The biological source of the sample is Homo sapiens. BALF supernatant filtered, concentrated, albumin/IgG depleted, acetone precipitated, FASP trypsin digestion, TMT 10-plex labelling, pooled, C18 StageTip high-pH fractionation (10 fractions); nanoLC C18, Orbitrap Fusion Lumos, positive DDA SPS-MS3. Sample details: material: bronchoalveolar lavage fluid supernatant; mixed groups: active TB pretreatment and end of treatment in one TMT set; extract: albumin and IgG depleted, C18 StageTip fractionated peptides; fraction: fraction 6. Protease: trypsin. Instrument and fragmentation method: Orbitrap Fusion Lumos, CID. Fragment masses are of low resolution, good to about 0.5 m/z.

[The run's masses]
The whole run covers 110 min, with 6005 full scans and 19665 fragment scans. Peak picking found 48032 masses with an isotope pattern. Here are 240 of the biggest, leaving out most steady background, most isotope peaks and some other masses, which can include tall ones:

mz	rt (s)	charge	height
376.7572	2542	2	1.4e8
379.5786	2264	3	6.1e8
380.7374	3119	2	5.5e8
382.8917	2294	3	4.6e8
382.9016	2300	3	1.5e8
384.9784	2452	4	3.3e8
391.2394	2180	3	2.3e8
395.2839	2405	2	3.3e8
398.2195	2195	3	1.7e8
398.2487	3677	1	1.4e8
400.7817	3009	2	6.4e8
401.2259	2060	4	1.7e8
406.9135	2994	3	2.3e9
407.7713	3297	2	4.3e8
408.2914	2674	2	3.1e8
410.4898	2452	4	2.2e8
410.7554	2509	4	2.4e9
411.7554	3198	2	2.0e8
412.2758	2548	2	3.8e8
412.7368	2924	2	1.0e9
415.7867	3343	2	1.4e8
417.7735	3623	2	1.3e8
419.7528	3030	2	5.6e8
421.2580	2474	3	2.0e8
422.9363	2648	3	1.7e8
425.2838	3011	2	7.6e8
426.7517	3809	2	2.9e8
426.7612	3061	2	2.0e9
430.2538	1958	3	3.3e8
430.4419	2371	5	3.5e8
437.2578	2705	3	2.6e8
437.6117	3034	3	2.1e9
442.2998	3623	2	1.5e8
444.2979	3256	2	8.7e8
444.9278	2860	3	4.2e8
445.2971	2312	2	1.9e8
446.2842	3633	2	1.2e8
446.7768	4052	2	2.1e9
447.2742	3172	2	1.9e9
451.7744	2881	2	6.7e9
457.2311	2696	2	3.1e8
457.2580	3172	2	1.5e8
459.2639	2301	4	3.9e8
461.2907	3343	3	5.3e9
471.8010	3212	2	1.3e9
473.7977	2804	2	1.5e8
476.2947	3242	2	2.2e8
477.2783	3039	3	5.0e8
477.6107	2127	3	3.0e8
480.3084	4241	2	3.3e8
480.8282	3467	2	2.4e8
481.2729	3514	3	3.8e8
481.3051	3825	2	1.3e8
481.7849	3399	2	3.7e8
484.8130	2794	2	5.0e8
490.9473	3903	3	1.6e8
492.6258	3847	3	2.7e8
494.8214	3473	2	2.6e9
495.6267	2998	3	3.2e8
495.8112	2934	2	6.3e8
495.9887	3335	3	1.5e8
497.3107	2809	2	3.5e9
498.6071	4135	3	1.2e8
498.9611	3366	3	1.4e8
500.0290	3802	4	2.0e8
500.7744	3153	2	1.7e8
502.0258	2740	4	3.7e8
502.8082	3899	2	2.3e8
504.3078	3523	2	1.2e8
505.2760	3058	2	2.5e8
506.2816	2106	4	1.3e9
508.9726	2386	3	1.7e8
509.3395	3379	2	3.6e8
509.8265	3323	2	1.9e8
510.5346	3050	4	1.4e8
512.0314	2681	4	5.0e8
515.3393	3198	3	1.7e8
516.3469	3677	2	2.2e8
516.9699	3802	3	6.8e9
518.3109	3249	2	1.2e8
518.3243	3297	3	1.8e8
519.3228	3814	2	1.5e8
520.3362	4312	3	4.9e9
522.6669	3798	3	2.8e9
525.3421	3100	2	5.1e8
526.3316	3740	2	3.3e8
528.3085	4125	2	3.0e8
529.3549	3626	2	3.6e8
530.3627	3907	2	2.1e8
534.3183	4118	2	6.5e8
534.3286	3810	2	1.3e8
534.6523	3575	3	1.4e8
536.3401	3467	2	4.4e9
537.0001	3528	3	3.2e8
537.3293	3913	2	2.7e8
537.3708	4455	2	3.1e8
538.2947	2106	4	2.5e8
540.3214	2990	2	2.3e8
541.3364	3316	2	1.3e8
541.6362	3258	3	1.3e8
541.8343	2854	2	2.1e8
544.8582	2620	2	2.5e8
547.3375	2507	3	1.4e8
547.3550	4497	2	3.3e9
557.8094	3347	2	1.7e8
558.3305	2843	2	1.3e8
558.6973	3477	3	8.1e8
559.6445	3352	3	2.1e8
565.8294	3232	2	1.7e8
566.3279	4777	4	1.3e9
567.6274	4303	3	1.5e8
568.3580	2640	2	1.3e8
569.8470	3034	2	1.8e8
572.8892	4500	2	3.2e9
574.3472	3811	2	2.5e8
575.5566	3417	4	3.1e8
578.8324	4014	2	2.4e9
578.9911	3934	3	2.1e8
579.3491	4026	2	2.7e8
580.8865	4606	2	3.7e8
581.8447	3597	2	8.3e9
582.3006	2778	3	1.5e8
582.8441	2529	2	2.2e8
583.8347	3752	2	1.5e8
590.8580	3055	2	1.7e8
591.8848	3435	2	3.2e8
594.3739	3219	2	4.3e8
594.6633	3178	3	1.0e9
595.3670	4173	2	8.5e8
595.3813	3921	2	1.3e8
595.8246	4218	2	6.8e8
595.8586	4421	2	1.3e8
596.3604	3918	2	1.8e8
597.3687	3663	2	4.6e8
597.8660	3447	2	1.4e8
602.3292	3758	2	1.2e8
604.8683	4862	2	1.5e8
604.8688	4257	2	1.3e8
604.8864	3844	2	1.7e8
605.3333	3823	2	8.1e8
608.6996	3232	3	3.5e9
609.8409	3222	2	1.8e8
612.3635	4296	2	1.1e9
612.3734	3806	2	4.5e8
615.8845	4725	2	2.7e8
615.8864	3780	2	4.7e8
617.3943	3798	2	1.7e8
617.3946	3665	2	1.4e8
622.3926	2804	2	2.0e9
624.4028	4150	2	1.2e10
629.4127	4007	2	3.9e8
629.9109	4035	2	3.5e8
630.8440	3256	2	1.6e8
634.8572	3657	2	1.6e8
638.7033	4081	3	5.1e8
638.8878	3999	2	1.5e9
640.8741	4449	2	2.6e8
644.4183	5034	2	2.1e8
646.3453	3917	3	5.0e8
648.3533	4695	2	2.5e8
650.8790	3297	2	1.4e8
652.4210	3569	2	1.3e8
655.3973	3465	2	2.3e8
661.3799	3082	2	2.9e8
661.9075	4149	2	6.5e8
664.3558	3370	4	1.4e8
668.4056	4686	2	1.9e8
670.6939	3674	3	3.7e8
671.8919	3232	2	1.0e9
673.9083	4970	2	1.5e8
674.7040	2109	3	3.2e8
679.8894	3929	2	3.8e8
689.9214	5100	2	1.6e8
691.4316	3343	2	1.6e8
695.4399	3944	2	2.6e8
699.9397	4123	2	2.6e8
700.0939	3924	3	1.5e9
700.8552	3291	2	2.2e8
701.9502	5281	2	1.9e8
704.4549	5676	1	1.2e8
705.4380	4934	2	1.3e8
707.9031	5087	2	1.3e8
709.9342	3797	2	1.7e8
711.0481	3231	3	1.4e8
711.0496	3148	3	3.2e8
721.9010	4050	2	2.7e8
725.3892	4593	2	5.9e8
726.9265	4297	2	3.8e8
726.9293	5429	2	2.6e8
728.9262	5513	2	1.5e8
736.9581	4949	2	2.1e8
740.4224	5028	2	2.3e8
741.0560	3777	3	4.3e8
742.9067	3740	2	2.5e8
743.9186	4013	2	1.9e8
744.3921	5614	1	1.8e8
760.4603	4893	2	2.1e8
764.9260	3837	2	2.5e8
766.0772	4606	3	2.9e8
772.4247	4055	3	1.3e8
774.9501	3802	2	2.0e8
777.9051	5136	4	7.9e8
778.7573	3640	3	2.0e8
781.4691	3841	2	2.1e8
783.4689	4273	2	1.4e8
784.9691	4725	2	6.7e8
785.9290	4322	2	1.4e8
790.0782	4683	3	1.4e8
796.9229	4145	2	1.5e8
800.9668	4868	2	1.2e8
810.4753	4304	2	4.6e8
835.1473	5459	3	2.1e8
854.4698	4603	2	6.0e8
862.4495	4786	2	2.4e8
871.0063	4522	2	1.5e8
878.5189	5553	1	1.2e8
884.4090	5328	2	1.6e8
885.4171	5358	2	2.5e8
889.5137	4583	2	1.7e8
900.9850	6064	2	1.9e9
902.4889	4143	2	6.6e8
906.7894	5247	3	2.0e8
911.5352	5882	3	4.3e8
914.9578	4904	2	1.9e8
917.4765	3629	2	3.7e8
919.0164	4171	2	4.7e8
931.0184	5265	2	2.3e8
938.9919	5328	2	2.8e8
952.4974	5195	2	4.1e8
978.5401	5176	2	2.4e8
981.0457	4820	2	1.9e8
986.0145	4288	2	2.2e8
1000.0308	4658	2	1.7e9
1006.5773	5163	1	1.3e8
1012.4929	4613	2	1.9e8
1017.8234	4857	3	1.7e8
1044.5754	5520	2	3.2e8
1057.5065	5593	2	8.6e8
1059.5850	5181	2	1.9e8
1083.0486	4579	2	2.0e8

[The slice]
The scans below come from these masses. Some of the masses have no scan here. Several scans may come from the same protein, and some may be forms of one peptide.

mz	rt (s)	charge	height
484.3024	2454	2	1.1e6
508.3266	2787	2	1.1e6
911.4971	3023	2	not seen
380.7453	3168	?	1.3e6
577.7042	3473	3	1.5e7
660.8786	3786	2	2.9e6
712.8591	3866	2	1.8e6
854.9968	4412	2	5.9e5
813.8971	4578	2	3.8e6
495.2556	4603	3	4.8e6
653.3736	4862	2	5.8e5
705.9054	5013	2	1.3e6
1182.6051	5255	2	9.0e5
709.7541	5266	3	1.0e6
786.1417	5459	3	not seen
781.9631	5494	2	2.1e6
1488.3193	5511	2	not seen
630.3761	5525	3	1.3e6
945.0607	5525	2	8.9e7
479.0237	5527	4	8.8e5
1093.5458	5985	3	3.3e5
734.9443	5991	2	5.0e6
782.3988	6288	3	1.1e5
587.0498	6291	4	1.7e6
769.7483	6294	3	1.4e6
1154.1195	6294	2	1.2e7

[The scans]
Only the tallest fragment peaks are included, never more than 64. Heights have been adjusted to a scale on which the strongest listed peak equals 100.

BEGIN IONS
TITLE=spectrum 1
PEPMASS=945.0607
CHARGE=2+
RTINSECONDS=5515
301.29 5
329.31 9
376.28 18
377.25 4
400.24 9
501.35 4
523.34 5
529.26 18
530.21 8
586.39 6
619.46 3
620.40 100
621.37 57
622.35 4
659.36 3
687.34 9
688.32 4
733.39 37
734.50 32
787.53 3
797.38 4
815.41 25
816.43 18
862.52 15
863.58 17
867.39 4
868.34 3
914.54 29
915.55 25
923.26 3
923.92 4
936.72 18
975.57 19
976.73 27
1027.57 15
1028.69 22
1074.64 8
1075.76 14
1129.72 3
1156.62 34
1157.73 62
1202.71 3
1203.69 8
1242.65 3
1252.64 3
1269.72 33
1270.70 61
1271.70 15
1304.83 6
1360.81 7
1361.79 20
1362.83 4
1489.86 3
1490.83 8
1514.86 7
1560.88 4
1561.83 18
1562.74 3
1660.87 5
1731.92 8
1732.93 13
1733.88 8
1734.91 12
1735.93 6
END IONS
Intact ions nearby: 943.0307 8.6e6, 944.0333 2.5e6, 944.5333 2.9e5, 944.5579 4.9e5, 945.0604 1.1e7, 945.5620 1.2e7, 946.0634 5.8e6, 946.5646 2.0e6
Proposed peptide: [+229.1629]-VAEGTQVLELPFK[+229.1629]
Posterior probability: 99%
Source protein: Antithrombin-III (SERPINC1, P01008)
Fragment matches:
y1	376.28
y2	523.34
y3	620.40
y4	733.39
y5	862.52
y6	975.57
y7	1074.64
y8	1202.71
y10	1360.81
y11	1489.86
y12	1560.88
b1	329.31
b2	400.24
b3	529.26
b4	586.39
b5	687.34
b6	815.41
b7	914.54
b8	1027.57
b9	1156.62
b10	1269.72
b6-18	797.38
b10-17	1252.64
a1	301.29
a3	501.35
a5	659.36
a6	787.53
y1 isotope	377.25
b3 isotope	530.21
b5 isotope	688.32

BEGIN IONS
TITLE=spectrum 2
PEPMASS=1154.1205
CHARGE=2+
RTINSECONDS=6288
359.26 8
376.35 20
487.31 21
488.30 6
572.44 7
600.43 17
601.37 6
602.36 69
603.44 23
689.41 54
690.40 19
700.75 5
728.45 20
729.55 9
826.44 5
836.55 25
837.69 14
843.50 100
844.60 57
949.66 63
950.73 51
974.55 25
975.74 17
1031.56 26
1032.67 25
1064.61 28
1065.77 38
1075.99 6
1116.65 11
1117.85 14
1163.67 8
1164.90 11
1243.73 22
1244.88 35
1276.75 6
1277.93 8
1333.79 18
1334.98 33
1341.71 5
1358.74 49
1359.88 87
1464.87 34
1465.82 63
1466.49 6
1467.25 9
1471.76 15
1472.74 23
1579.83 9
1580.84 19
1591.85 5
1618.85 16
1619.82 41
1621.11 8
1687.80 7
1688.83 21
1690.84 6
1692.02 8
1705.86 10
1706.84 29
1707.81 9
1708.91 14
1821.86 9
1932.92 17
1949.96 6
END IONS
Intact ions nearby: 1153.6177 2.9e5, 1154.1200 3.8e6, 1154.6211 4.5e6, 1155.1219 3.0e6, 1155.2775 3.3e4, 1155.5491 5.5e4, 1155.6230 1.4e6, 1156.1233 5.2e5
Proposed peptide: [+229.1629]-EQLQDMGLVDLFSPEK[+229.1629]
Posterior probability: 99%
Source protein: Antithrombin-III (SERPINC1, P01008)
Fragment matches:
y1	376.35
y3	602.36
y4	689.41
y5	836.55
y6	949.66
y7	1064.61
y8	1163.67
y9	1276.75
y10	1333.79
y11	1464.87
y12	1579.83
b1	359.26
b2	487.31
b3	600.43
b4	728.45
b5	843.50
b6	974.55
b7	1031.56
b9	1243.73
b10	1358.74
b11	1471.76
b12	1618.85
b13	1705.86
y13-17	1690.84
b5-17	826.44
b10-17	1341.71
b13-18	1687.80
b13-17	1688.83
a3	572.44
a8	1116.65
b3 isotope	601.37
y3 isotope	603.44
y4 isotope	690.40
b4 isotope	729.55
y5 isotope	837.69
b5 isotope	844.60
b6 isotope	975.74

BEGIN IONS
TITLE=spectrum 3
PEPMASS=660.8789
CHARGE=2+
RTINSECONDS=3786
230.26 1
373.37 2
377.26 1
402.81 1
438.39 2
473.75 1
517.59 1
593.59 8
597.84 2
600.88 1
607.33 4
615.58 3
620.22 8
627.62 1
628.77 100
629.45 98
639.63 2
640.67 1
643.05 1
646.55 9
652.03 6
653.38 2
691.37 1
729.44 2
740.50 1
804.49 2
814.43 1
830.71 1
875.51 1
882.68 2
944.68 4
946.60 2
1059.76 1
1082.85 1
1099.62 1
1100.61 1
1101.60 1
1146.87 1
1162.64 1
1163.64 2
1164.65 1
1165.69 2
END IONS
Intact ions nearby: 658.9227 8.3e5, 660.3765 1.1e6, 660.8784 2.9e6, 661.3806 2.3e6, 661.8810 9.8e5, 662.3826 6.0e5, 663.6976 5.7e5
Proposed peptide: [+229.1629]-M[+15.9949]NTVIAALSR
Posterior probability: 90%
Source protein: Corticosteroid-binding globulin (SERPINA6, P08185)
Fragment matches:
y9	944.68
b5	804.49
b7	946.60
p-18^2+	652.03

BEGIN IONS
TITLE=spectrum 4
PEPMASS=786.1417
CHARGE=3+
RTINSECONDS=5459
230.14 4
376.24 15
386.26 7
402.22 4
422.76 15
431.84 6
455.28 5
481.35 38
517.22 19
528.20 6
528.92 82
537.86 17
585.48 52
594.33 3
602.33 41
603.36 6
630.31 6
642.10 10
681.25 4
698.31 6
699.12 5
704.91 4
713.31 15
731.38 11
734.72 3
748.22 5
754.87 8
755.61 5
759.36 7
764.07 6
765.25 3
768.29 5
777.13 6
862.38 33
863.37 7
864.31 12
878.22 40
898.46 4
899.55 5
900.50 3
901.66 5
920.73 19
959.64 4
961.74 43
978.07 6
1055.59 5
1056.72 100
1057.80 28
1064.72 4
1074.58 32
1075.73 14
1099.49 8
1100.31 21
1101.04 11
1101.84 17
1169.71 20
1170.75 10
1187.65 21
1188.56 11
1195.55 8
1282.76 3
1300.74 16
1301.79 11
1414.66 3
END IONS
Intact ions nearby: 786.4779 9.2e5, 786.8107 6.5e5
Proposed peptide: [+229.1629]-GDDITMVLILPK[+229.1629]PEK[+229.1629]
Posterior probability: 99%
Source protein: Antithrombin-III (SERPINC1, P01008)
Fragment matches:
y1	376.24
y3	602.33
y4	959.64
y5	1056.72
y6	1169.71
y9^2+	748.22
y11^2+	864.31
y12^2+	920.73
y13^2+	978.07
b2	402.22
b3	517.22
b4	630.31
b5	731.38
b6	862.38
b7^2+	481.35
b8	1074.58
b8^2+	537.86
b9	1187.65
b9^2+	594.33
b10	1300.74
b12^2+	878.22
b5-18	713.31
b8-18^2+ or y5^2+	528.92
b9-18^2+ or y6^2+	585.48
y7^2+ or b10-18^2+	642.10
y3 isotope	603.36
b6 isotope	863.37
y5 isotope	1057.80
b8 isotope	1075.73
y6 isotope	1170.75
b9 isotope	1188.56
b10 isotope	1301.79

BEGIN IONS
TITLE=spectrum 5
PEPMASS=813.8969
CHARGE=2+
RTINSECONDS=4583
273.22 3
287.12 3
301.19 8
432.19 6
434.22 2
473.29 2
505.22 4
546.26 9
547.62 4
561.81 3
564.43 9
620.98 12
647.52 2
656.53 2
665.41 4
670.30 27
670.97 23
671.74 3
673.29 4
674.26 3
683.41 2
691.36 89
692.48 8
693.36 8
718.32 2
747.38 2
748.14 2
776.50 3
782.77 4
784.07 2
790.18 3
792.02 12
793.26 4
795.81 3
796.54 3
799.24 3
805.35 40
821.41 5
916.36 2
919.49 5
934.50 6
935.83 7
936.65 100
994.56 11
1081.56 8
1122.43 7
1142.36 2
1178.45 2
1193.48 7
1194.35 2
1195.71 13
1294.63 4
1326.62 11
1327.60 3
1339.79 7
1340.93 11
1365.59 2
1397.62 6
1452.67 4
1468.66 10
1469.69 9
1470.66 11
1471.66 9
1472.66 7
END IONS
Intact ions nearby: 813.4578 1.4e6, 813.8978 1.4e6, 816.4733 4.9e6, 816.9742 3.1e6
Proposed peptide: [+229.1629]-AMNFQDWATASR
Posterior probability: 99%
Source protein: Corticosteroid-binding globulin (SERPINA6, P08185)
Fragment matches:
y4	434.22
y5	505.22
y6	691.36
y8	934.50
y9	1081.56
y10	1195.71
y11	1326.62
b1	301.19
b2	432.19
b3	546.26
b4	693.36
b5	821.41
b6	936.65
b7	1122.43
b8	1193.48
b9	1294.63
b10	1365.59
b11	1452.67
y6-18	673.29
y8-18	916.36
y10-17	1178.45
b6-17	919.49
a1	273.22
a4	665.41
p-18^2+	805.35
y6 isotope	692.48
b8 isotope	1194.35
y11 isotope	1327.60

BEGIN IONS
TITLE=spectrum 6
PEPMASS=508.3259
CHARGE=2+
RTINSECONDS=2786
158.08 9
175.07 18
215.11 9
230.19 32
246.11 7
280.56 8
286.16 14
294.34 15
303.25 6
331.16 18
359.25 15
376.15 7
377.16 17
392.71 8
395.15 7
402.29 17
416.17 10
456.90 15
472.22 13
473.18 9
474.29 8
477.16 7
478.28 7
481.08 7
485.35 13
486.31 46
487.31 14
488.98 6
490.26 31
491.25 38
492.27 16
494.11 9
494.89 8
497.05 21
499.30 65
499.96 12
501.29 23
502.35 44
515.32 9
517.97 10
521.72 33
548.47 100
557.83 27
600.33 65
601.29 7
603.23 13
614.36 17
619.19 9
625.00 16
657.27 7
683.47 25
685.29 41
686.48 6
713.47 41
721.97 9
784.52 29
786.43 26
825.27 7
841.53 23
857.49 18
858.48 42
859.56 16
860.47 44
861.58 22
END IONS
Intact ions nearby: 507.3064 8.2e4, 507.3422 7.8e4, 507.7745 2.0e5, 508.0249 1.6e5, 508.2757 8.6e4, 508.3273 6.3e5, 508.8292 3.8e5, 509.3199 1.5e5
Proposed peptide: [+229.1629]-TAVVIAGR
Posterior probability: 99%
Source protein: Antithrombin-III (SERPINC1, P01008)
Fragment matches:
y1	175.07
y4	416.17
y5	515.32
y6	614.36
y7	685.29
b1	331.16
b2	402.29
b3	501.29
b4	600.33
b5	713.47
b6	784.52
b7	841.53
y1-17	158.08
y2-17	215.11
y3-17	286.16
p-18^2+	499.30
b4 isotope	601.29
y7 isotope	686.48

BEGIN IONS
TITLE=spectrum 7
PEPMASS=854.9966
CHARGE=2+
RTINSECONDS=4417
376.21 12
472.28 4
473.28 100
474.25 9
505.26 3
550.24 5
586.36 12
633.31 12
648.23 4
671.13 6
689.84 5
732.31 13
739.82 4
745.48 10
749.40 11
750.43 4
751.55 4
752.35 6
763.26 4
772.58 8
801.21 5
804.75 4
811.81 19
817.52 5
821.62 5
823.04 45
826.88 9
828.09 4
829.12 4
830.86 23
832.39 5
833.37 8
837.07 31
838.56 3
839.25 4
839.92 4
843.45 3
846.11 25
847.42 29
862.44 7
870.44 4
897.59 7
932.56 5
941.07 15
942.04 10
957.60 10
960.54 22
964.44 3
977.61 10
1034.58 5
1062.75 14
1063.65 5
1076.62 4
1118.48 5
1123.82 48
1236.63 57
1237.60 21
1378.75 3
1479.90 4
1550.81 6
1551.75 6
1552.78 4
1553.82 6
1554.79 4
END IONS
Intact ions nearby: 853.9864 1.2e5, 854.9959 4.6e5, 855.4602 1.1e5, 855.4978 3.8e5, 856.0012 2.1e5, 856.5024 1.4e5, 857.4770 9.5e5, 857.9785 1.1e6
Proposed peptide: [+229.1629]-TSSQVDLYIPK[+229.1629]
Posterior probability: 99%
Source protein: Corticosteroid-binding globulin (SERPINA6, P08185)
Fragment matches:
y1	376.21
y2	473.28
y3	586.36
y4	749.40
y5	862.44
y6	977.61
y7	1076.62
y10	1378.75
y10^2+	689.84
b3	505.26
b4	633.31
b5	732.31
b6	847.42
b9	1236.63
a7	932.56
b7 or y6-17	960.54
p-18^2+	846.11
y2 isotope	474.25
y4 isotope	750.43
b9 isotope	1237.60

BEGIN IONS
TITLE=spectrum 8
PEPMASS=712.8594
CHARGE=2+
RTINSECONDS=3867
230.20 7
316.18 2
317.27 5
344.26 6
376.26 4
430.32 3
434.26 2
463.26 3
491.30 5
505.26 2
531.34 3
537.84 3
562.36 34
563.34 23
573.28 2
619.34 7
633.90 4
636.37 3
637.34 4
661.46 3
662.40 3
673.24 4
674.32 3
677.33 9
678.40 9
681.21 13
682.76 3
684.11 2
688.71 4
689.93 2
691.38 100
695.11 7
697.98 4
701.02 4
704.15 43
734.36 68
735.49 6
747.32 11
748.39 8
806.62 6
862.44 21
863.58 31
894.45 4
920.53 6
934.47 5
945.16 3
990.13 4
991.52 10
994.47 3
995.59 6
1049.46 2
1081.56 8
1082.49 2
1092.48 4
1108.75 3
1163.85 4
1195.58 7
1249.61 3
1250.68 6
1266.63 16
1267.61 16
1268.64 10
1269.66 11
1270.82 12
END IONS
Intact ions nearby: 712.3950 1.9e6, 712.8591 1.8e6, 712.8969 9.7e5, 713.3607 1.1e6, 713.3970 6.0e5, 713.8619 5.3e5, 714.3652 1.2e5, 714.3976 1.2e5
Against scan 5, this peptide measures about 202.07 Da lighter. Shared peaks include that scan's y4, y5, y6, y8 and y9. Shifted by that mass: scan 5's b3 to 344.26 (b1 here), b4 to 491.30 (b2 here), b5 to 619.34 (b3 here), b6 to 734.36 (b4 here), b7 to 920.53 (b5 here).
Proposed peptide: [+229.1629]-NFQDWATASR
Posterior probability: 99%
Source protein: Corticosteroid-binding globulin (SERPINA6, P08185)
Fragment matches:
y4	434.26
y5	505.26
y6	691.38
y8	934.47
y9	1081.56
b1	344.26
b2	491.30
b3	619.34
b4	734.36
b5	920.53
b6	991.52
b7	1092.48
b9	1250.68
a2	463.26
p-18^2+	704.15
b4 isotope	735.49
y9 isotope	1082.49

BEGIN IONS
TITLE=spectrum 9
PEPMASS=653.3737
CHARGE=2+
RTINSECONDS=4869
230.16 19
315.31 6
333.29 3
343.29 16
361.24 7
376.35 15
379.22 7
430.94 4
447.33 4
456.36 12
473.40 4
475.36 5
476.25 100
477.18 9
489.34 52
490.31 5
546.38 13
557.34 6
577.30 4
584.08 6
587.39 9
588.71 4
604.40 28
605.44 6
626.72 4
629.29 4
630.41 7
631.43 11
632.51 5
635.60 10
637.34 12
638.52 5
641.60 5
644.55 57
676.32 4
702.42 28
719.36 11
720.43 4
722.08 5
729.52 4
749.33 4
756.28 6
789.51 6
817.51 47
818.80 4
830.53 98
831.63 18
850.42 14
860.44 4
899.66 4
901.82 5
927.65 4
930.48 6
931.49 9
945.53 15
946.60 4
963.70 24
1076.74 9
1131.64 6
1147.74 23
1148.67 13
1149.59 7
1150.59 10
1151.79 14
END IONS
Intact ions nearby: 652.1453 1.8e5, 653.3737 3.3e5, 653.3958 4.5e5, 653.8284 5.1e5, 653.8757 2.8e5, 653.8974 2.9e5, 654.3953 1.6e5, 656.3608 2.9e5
Proposed peptide: [+229.1629]-MN[+0.9840]TVIAALSR
Posterior probability: 99%
Source protein: Corticosteroid-binding globulin (SERPINA6, P08185)
Fragment matches:
y6	630.41
y7	729.52
y8	830.53
y9	945.53
y9^2+	473.40
b1	361.24
b2	476.25
b3	577.30
b4	676.32
b5	789.51
b6	860.44
b7	931.49
b9	1131.64
y9-18	927.65
a1	333.29
p-18^2+	644.55
b2 isotope	477.18
y8 isotope	831.63
y9 isotope	946.60

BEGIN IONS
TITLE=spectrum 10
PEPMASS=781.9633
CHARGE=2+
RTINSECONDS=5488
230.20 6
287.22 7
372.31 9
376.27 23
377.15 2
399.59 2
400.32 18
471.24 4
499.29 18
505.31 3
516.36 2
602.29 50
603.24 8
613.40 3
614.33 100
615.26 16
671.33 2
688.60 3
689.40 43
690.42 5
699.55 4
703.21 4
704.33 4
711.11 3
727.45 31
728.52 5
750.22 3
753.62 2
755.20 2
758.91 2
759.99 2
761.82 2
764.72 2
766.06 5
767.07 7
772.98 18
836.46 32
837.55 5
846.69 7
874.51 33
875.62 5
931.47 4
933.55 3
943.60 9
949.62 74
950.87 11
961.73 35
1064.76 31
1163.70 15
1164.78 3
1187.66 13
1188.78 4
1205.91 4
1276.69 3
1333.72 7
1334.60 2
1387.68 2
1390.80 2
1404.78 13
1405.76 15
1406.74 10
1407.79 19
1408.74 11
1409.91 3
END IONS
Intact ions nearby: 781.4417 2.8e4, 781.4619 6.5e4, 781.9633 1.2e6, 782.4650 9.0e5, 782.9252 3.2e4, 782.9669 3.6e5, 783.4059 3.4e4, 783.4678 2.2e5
Against scan 2, the neutral mass is about 744.31 Da lighter. The peaks in common include that scan's y1, y3, y4, y5, y6, y7, y8 and y9. Moved by the same mass: that scan's b7 to 287.22 (b1 here), b9 to 499.29 (b3 here), b10 to 614.33 (b4 here), b11 to 727.45 (b5 here), b12 to 874.51 (b6 here).
Proposed peptide: [+229.1629]-GLVDLFSPEK[+229.1629]
Posterior probability: 99%
Source protein: Antithrombin-III (SERPINC1, P01008)
Fragment matches:
y1	376.27
y2	505.31
y3	602.29
y4	689.40
y5	836.46
y6	949.62
y7	1064.76
y8	1163.70
y9	1276.69
b1	287.22
b2	400.32
b3	499.29
b4	614.33
b5	727.45
b6	874.51
b7	961.73
b9	1187.66
y4-18	671.33
y6-18	931.47
b7-18	943.60
a2	372.31
a5	699.55
a7	933.55
p-18^2+	772.98
y1 isotope	377.15
y3 isotope	603.24
b4 isotope	615.26
y4 isotope	690.42
b5 isotope	728.52
y5 isotope	837.55
b6 isotope	875.62
y8 isotope	1164.78
b9 isotope	1188.78

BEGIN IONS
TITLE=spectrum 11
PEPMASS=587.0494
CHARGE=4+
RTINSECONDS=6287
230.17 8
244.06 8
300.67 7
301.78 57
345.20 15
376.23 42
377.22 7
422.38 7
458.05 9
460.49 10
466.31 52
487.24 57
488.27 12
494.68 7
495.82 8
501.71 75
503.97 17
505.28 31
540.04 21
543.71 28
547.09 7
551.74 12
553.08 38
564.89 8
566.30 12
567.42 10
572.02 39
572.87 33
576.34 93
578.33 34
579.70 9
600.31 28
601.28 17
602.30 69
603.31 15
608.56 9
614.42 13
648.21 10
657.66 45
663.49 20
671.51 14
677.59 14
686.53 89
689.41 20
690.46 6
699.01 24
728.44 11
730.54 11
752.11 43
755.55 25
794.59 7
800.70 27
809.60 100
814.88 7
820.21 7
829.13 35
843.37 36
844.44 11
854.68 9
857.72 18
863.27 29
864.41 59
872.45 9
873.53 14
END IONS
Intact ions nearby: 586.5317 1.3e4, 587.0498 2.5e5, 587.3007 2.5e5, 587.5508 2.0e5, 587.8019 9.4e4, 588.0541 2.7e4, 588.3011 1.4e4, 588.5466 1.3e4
Against scan 2, the neutral mass is about 37.94 Da heavier. The peaks in common include scan 2's b2, b3, b4, b5, y1, y3 and y4.
Proposed peptide: [+229.1629]-EQLQDMGLVDLFSPEK[+229.1629] + a calcium ion in place of two protons (+37.947 Da) (site open)
Posterior probability: 90%
Source protein: Antithrombin-III (SERPINC1, P01008)
Fragment matches:
y1	376.23
y2	505.28
y3	602.30
y3^2+	301.78
y4	689.41
y4^2+	345.20
y7^2+	551.74
y9^2+	657.66
y10^2+	686.53
y11^2+	752.11
y12^2+	809.60
y13^2+	873.53
b2	487.24
b3	600.31
b3^2+	300.67
b4	728.44
b5	843.37
b5^2+	422.38
b10^2+	699.01
b11^2+	755.55
b12^2+	829.13
b13^2+	872.45
y1 isotope	377.22
y3 isotope	603.31
y4 isotope	690.46
b5 isotope	844.44

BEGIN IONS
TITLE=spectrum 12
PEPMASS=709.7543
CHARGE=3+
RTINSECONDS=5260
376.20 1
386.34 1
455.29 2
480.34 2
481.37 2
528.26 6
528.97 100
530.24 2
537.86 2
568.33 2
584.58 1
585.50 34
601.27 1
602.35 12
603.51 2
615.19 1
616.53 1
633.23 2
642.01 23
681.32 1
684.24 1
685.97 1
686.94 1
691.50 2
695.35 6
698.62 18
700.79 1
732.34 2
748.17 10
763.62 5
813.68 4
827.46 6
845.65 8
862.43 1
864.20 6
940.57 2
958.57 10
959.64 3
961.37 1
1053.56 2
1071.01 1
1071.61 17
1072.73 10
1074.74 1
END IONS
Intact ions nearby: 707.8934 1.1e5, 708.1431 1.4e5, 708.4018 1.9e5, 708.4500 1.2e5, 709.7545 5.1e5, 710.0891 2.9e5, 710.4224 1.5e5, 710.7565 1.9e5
Compared with scan 4, the neutral mass is about 229.16 Da lighter. Recurring here: that scan's y3, y9^2+ and y11^2+. Moved by the same mass, divided by the ion's charge: scan 4's b6 to 633.23, b9 to 958.57, b10 to 1071.61, b12^2+ to 763.62.
Proposed peptide: GDDITMVLILPK[+229.1629]PEK[+229.1629]
Posterior probability: 99%
Source protein: Antithrombin-III (SERPINC1, P01008)
Fragment matches:
y3	602.35
y5^2+	528.97
y7^2+	642.01
y8^2+	698.62
y9^2+	748.17
y10^2+	813.68
y11^2+	864.20
b6	633.23
b7	732.34
b9	958.57
b10	1071.61
b12^2+	763.62
b8-18	827.46
b10-18	1053.56
y3 isotope	603.51
b10 isotope	1072.73

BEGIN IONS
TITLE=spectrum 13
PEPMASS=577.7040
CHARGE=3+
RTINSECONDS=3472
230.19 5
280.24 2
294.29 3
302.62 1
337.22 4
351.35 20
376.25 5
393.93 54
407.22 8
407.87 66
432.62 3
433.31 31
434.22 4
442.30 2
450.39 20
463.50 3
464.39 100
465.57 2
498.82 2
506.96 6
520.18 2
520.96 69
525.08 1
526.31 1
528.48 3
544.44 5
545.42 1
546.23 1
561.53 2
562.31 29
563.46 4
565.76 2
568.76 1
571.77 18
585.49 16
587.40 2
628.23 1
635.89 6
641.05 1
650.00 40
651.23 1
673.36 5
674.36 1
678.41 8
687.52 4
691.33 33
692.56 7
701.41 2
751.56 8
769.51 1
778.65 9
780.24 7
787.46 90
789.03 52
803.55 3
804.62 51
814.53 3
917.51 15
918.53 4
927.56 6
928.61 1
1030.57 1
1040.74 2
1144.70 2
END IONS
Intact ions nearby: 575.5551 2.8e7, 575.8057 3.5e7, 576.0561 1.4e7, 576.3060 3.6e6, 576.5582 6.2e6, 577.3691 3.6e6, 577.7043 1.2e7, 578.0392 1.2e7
Proposed peptide: [+229.1629]-K[+229.1629]NIILEEGK[+229.1629]
Posterior probability: 99%
Source protein: Cofilin-1 (CFL1, P23528)
Fragment matches:
y1	376.25
y2	433.31
y3	562.31
y4	691.33
y5	804.62
y6	917.51
y7	1030.57
y8	1144.70
b1	587.40
b1^2+	294.29
b2	701.41
b2^2+	351.35
b3	814.53
b3^2+	407.87
b4	927.56
b4^2+	464.39
b5	1040.74
b5^2+	520.96
b6^2+	585.49
b7^2+	650.00
b8^2+	678.41
y4-18^2+	337.22
y5-18^2+	393.93
y6-18^2+	450.39
y7-18^2+	506.96
p-18^3+	571.77
y2 isotope	434.22
y3 isotope	563.46
y6 isotope	918.53
b4 isotope	928.61

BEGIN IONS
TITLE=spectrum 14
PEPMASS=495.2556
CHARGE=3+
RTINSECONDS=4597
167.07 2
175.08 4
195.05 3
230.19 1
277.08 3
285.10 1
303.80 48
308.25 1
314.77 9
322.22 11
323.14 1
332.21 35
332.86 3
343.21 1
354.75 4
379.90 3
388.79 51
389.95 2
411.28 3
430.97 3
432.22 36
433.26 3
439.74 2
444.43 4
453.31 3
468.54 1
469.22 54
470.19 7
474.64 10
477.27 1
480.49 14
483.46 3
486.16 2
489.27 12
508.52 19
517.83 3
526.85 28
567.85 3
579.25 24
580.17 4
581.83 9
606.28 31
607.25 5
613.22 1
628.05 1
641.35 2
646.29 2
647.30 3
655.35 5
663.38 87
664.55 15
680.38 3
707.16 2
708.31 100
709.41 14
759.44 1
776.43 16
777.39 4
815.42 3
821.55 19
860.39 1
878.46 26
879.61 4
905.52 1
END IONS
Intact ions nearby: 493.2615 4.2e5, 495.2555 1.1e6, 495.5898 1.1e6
Proposed peptide: [+229.1629]-SDFEIGHFFR
Posterior probability: 99%
Source protein: Nucleosome assembly protein 1-like 4 (NAP1L4, Q99733)
Fragment matches:
y1	175.08
y2	322.22
y3	469.22
y4	606.28
y4^2+	303.80
y5	663.38
y5^2+	332.21
y6	776.43
y6^2+	388.79
y7^2+	453.31
y8^2+	526.85
b2	432.22
b3	579.25
b4	708.31
b5	821.55
b5^2+	411.28
b6	878.46
b6^2+	439.74
b7^2+	508.52
b8^2+	581.83
b9^2+	655.35
y8-18^2+	517.83
a4	680.38
p-18^3+	489.27
b2 isotope	433.26
y3 isotope	470.19
b3 isotope	580.17
y4 isotope	607.25
y5 isotope	664.55
b4 isotope	709.41
y6 isotope	777.39
b6 isotope	879.61

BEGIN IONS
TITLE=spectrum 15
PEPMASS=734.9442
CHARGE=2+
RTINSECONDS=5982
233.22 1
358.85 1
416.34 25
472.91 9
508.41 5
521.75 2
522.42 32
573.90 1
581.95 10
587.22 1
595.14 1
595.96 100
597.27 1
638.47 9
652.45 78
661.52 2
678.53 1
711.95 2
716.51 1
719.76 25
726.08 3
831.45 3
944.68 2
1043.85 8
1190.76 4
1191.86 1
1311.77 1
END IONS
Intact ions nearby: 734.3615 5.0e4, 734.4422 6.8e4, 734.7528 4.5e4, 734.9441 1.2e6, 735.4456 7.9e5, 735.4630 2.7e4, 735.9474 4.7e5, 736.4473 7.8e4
Proposed peptide: [+229.1629]-K[+229.1629]EDLVFIF
Posterior probability: 99%
Source protein: Cofilin-1 (CFL1, P23528) (or a close relative)
Fragment matches:
y5	638.47
b2	716.51
b3	831.45
b4	944.68
b4^2+	472.91
b5	1043.85
b5^2+	522.42
b6	1190.76
b6^2+	595.96
b7^2+	652.45
y4-17	508.41
p-18^2+	726.08
b6 isotope	1191.86

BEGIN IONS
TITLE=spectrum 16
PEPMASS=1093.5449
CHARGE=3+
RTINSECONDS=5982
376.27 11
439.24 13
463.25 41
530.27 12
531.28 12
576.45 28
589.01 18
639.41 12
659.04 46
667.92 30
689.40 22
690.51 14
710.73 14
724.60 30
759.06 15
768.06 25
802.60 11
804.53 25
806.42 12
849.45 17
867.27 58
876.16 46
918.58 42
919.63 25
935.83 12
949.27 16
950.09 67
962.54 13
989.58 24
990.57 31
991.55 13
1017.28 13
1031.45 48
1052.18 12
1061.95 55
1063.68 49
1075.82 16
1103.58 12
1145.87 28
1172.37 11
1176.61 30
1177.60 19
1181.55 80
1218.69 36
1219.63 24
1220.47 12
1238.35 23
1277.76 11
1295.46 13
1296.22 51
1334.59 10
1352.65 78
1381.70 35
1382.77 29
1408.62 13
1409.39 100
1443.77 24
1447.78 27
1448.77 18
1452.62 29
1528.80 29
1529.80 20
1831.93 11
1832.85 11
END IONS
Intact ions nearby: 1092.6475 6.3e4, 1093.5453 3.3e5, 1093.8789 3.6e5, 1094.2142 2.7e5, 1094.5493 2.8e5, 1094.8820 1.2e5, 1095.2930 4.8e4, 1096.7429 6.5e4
Proposed peptide: [+229.1629]-YHFEALADTGISSEFYDNANDLLSK[+229.1629]
Posterior probability: 99%
Source protein: Complement component C8 alpha chain (C8A, P07357)
Fragment matches:
y1	376.27
y2	463.25
y3	576.45
y4	689.40
y5	804.53
y6	918.58
y7	989.58
y8	1103.58
y9	1218.69
y10	1381.70
y11	1528.80
y14	1831.93
y17^2+	1052.18
b2	530.27
b4	806.42
b5^2+	439.24
b6	990.57
b7^2+	531.28
b8	1176.61
b8^2+	589.01
b9	1277.76
b9^2+	639.41
b10	1334.59
b10^2+	667.92
b11	1447.78
b11^2+	724.60
b12^2+	768.06
b14^2+	876.16
b16^2+	1031.45
b18^2+	1145.87
b19^2+	1181.55
b20^2+	1238.35
b21^2+	1295.46
b23^2+	1408.62
b24^2+	1452.62
b12-18^2+	759.06
b13-18^2+	802.60
a5	849.45
a6	962.54
y6 isotope	919.63
b6 isotope	991.55
b8 isotope	1177.60
y9 isotope	1219.63
y10 isotope	1382.77
b11 isotope	1448.77
y11 isotope	1529.80
y14 isotope	1832.85

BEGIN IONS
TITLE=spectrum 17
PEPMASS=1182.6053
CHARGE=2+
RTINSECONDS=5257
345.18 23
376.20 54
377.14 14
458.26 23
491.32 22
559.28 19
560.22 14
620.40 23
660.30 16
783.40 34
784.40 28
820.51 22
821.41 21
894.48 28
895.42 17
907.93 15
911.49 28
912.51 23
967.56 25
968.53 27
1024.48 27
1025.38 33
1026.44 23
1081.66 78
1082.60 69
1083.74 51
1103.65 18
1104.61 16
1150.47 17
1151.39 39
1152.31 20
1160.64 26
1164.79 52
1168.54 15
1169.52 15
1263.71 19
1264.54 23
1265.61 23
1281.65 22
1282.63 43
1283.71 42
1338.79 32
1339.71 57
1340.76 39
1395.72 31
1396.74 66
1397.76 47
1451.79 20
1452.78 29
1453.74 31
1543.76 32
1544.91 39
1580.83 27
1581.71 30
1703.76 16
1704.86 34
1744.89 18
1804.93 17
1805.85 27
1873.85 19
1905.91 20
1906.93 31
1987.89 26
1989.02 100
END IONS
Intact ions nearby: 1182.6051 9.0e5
Proposed peptide: [+229.1629]-DITTC[+57.0215]FGGSLGIQ[+0.9840]YEDK[+229.1629] picked at isotope +1
Posterior probability: 90%
Source protein: Complement component C8 alpha chain (C8A, P07357)
Fragment matches:
y1	376.20
y2	491.32
y3	620.40
y4	783.40
y6	1025.38
y7	1082.60
y9	1282.63
y10	1339.71
y11	1396.74
y12	1543.76
y13	1703.76
y14	1804.93
y15	1905.91
b1	345.18
b2	458.26
b3	559.28
b4	660.30
b5	820.51
b6	967.56
b7	1024.48
b8	1081.66
b9	1168.54
b10	1281.65
b11	1338.79
b12	1451.79
b13	1580.83
b16	1987.89
y5-18	894.48
b9-18	1150.47
b10-18	1263.71
y1 isotope	377.14
y6 isotope	1026.44
y7 isotope	1083.74
y9 isotope	1283.71
y10 isotope	1340.76
y11 isotope	1397.76
y12 isotope	1544.91
b13 isotope	1581.71

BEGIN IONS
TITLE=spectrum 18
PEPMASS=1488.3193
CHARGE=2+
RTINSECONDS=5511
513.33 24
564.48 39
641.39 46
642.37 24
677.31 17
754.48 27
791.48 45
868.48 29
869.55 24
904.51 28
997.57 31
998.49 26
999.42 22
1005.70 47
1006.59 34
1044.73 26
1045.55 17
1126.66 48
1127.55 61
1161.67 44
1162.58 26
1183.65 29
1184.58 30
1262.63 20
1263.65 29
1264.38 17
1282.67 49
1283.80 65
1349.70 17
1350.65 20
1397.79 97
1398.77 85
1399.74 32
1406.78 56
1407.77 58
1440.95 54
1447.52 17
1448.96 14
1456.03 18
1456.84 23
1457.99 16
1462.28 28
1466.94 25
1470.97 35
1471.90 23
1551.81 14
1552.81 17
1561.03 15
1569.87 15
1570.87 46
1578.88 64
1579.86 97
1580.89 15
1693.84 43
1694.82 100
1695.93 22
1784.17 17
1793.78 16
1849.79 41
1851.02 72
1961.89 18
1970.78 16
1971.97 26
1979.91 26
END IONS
Proposed peptide: [+229.1629]-AVLQLNEEGVDTAGSTGVTLNLTSK[+229.1629]
Posterior probability: 99%
Source protein: Corticosteroid-binding globulin (SERPINA6, P08185)
Fragment matches:
y3	564.48
y4	677.31
y5	791.48
y6	904.51
y7	1005.70
y9	1161.67
y10	1262.63
y11	1349.70
y12	1406.78
y14	1578.88
y15	1693.84
b3	513.33
b4	641.39
b5	754.48
b6	868.48
b7	997.57
b8	1126.66
b9	1183.65
b10	1282.67
b11	1397.79
b13	1569.87
b13-18	1551.81
b13-17	1552.81
b4 isotope	642.37
y7 isotope	1006.59
y9 isotope	1162.58
b11 isotope	1398.77
y12 isotope	1407.77

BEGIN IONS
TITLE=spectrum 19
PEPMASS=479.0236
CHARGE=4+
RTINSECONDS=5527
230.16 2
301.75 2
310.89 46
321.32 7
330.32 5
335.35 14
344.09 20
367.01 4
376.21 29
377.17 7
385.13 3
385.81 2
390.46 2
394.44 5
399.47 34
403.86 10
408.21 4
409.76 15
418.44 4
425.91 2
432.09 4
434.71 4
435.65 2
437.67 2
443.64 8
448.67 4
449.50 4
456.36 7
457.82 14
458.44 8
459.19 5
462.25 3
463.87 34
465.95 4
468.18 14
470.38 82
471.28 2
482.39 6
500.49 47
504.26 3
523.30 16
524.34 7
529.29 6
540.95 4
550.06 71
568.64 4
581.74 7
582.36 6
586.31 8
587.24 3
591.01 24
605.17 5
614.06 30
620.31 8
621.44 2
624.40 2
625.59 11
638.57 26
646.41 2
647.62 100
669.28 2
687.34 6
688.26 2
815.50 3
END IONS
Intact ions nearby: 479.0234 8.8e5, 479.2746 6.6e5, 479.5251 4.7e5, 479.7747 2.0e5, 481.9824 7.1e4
Compared with scan 1, this peptide measures about 23.96 Da heavier. Shared peaks include scan 1's b3, b4, b5, b6, y1, y2 and y3.
Proposed peptide: [+229.1629]-VAEGTQVLELPFK[+229.1629] and an aluminium ion in place of three protons (+23.958 Da), position not fixed by the fragments
Posterior probability: 90%
Source protein: Antithrombin-III (SERPINC1, P01008)
Fragment matches:
y1	376.21
y2	523.30
y3	620.31
y3^2+	310.89
y6^2+	500.49
y7^2+	550.06
y8^2+	614.06
b3	529.29
b4	586.31
b5	687.34
b6	815.50
b7^2+	457.82
b9^2+	591.01
b10^2+	647.62
b6-18^2+	399.47
b10-18^2+	638.57
y1 isotope	377.17
y2 isotope	524.34
b4 isotope	587.24
y3 isotope	621.44
b5 isotope	688.26

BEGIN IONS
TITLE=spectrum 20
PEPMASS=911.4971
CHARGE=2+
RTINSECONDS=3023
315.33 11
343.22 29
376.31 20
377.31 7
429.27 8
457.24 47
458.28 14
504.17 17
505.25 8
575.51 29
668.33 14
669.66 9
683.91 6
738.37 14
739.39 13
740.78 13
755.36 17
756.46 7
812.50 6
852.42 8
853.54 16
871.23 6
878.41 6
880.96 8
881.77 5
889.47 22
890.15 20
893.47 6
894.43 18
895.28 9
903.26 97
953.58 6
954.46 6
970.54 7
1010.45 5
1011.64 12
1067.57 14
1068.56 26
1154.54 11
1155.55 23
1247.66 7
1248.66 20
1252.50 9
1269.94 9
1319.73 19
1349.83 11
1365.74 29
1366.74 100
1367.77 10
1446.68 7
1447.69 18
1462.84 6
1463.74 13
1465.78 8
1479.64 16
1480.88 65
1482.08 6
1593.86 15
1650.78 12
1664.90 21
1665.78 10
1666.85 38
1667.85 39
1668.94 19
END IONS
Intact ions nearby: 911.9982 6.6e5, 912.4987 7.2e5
Proposed peptide: [+229.1629]-INPNSGGTNYAQK[+229.1629]
Posterior probability: 99%
Source protein: Immunoglobulin heavy variable 1-2 (IGHV1-2, P23083)
Fragment matches:
y1	376.31
y2	504.17
y3	575.51
y5	852.42
y7	1010.45
y8	1067.57
y9	1154.54
y11	1365.74
y12	1479.64
b1	343.22
b2	457.24
b4	668.33
b5	755.36
b6	812.50
b8	970.54
b10	1247.66
b12	1446.68
y12-17	1462.84
a1	315.33
a2	429.27
y4 or b5-17	738.37
p-17^2+	903.26
y1 isotope	377.31
b2 isotope	458.28
b5 isotope	756.46

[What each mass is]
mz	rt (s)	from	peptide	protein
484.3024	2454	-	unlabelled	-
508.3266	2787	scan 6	[+229.1629]-TAVVIAGR	SERPINC1
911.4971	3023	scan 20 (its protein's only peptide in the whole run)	[+229.1629]-INPNSGGTNYAQK[+229.1629]	IGHV1-2 (rests on one peptide)
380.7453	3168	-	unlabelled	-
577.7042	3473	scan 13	[+229.1629]-K[+229.1629]NIILEEGK[+229.1629]	CFL1
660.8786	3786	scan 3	[+229.1629]-M[+15.9949]NTVIAALSR	SERPINA6
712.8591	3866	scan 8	[+229.1629]-NFQDWATASR	SERPINA6
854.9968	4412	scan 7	[+229.1629]-TSSQVDLYIPK[+229.1629]	SERPINA6
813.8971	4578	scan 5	[+229.1629]-AMNFQDWATASR	SERPINA6
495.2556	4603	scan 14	[+229.1629]-SDFEIGHFFR	NAP1L4
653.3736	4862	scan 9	[+229.1629]-MN[+0.9840]TVIAALSR	SERPINA6
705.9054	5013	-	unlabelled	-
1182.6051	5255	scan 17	[+229.1629]-DITTC[+57.0215]FGGSLGIQ[+0.9840]YEDK[+229.1629] picked at isotope +1	C8A
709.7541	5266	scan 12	GDDITMVLILPK[+229.1629]PEK[+229.1629]	SERPINC1
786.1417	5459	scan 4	[+229.1629]-GDDITMVLILPK[+229.1629]PEK[+229.1629]	SERPINC1
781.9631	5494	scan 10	[+229.1629]-GLVDLFSPEK[+229.1629]	SERPINC1
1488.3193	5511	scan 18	[+229.1629]-AVLQLNEEGVDTAGSTGVTLNLTSK[+229.1629]	SERPINA6
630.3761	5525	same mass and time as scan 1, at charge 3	[+229.1629]-VAEGTQVLELPFK[+229.1629]	SERPINC1
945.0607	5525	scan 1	[+229.1629]-VAEGTQVLELPFK[+229.1629]	SERPINC1
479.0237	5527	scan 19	[+229.1629]-VAEGTQVLELPFK[+229.1629], carrying an aluminium ion in place of three protons (+23.958 Da) at an undetermined site	SERPINC1
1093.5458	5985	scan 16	[+229.1629]-YHFEALADTGISSEFYDNANDLLSK[+229.1629]	C8A
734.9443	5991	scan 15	[+229.1629]-K[+229.1629]EDLVFIF	CFL1 (or a close relative)
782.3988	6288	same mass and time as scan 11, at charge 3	[+229.1629]-EQLQDMGLVDLFSPEK[+229.1629] + a calcium ion in place of two protons (+37.947 Da) (site open)	SERPINC1
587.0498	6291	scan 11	[+229.1629]-EQLQDMGLVDLFSPEK[+229.1629] with a calcium ion in place of two protons (+37.947 Da); the site is not settled	SERPINC1
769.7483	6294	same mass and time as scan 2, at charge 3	[+229.1629]-EQLQDMGLVDLFSPEK[+229.1629]	SERPINC1
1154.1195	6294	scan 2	[+229.1629]-EQLQDMGLVDLFSPEK[+229.1629]	SERPINC1

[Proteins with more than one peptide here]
- Scans 1, 2, 4, 6, 10, 11, 12 and 19: 5 peptides of Antithrombin-III (SERPINC1, P01008). These scans cover residues 295-322, 365-380 and 418-425 of its 464 residues.
- Scans 3, 5, 7, 8, 9 and 18: 5 peptides of Corticosteroid-binding globulin (SERPINA6, P08185). These scans cover residues 157-168, 273-282, 293-303 and 349-373 of its 405 residues.
- Scans 13 and 15: 2 peptides of Cofilin-1 (CFL1, P23528). These scans cover residues 45-53 and 96-103 of its 166 residues. 1 of the peptides could also come from a close relative.
- Scans 16 and 17: 2 peptides of Complement component C8 alpha chain (C8A, P07357). These scans cover residues 215-239 and 371-387 of its 584 residues.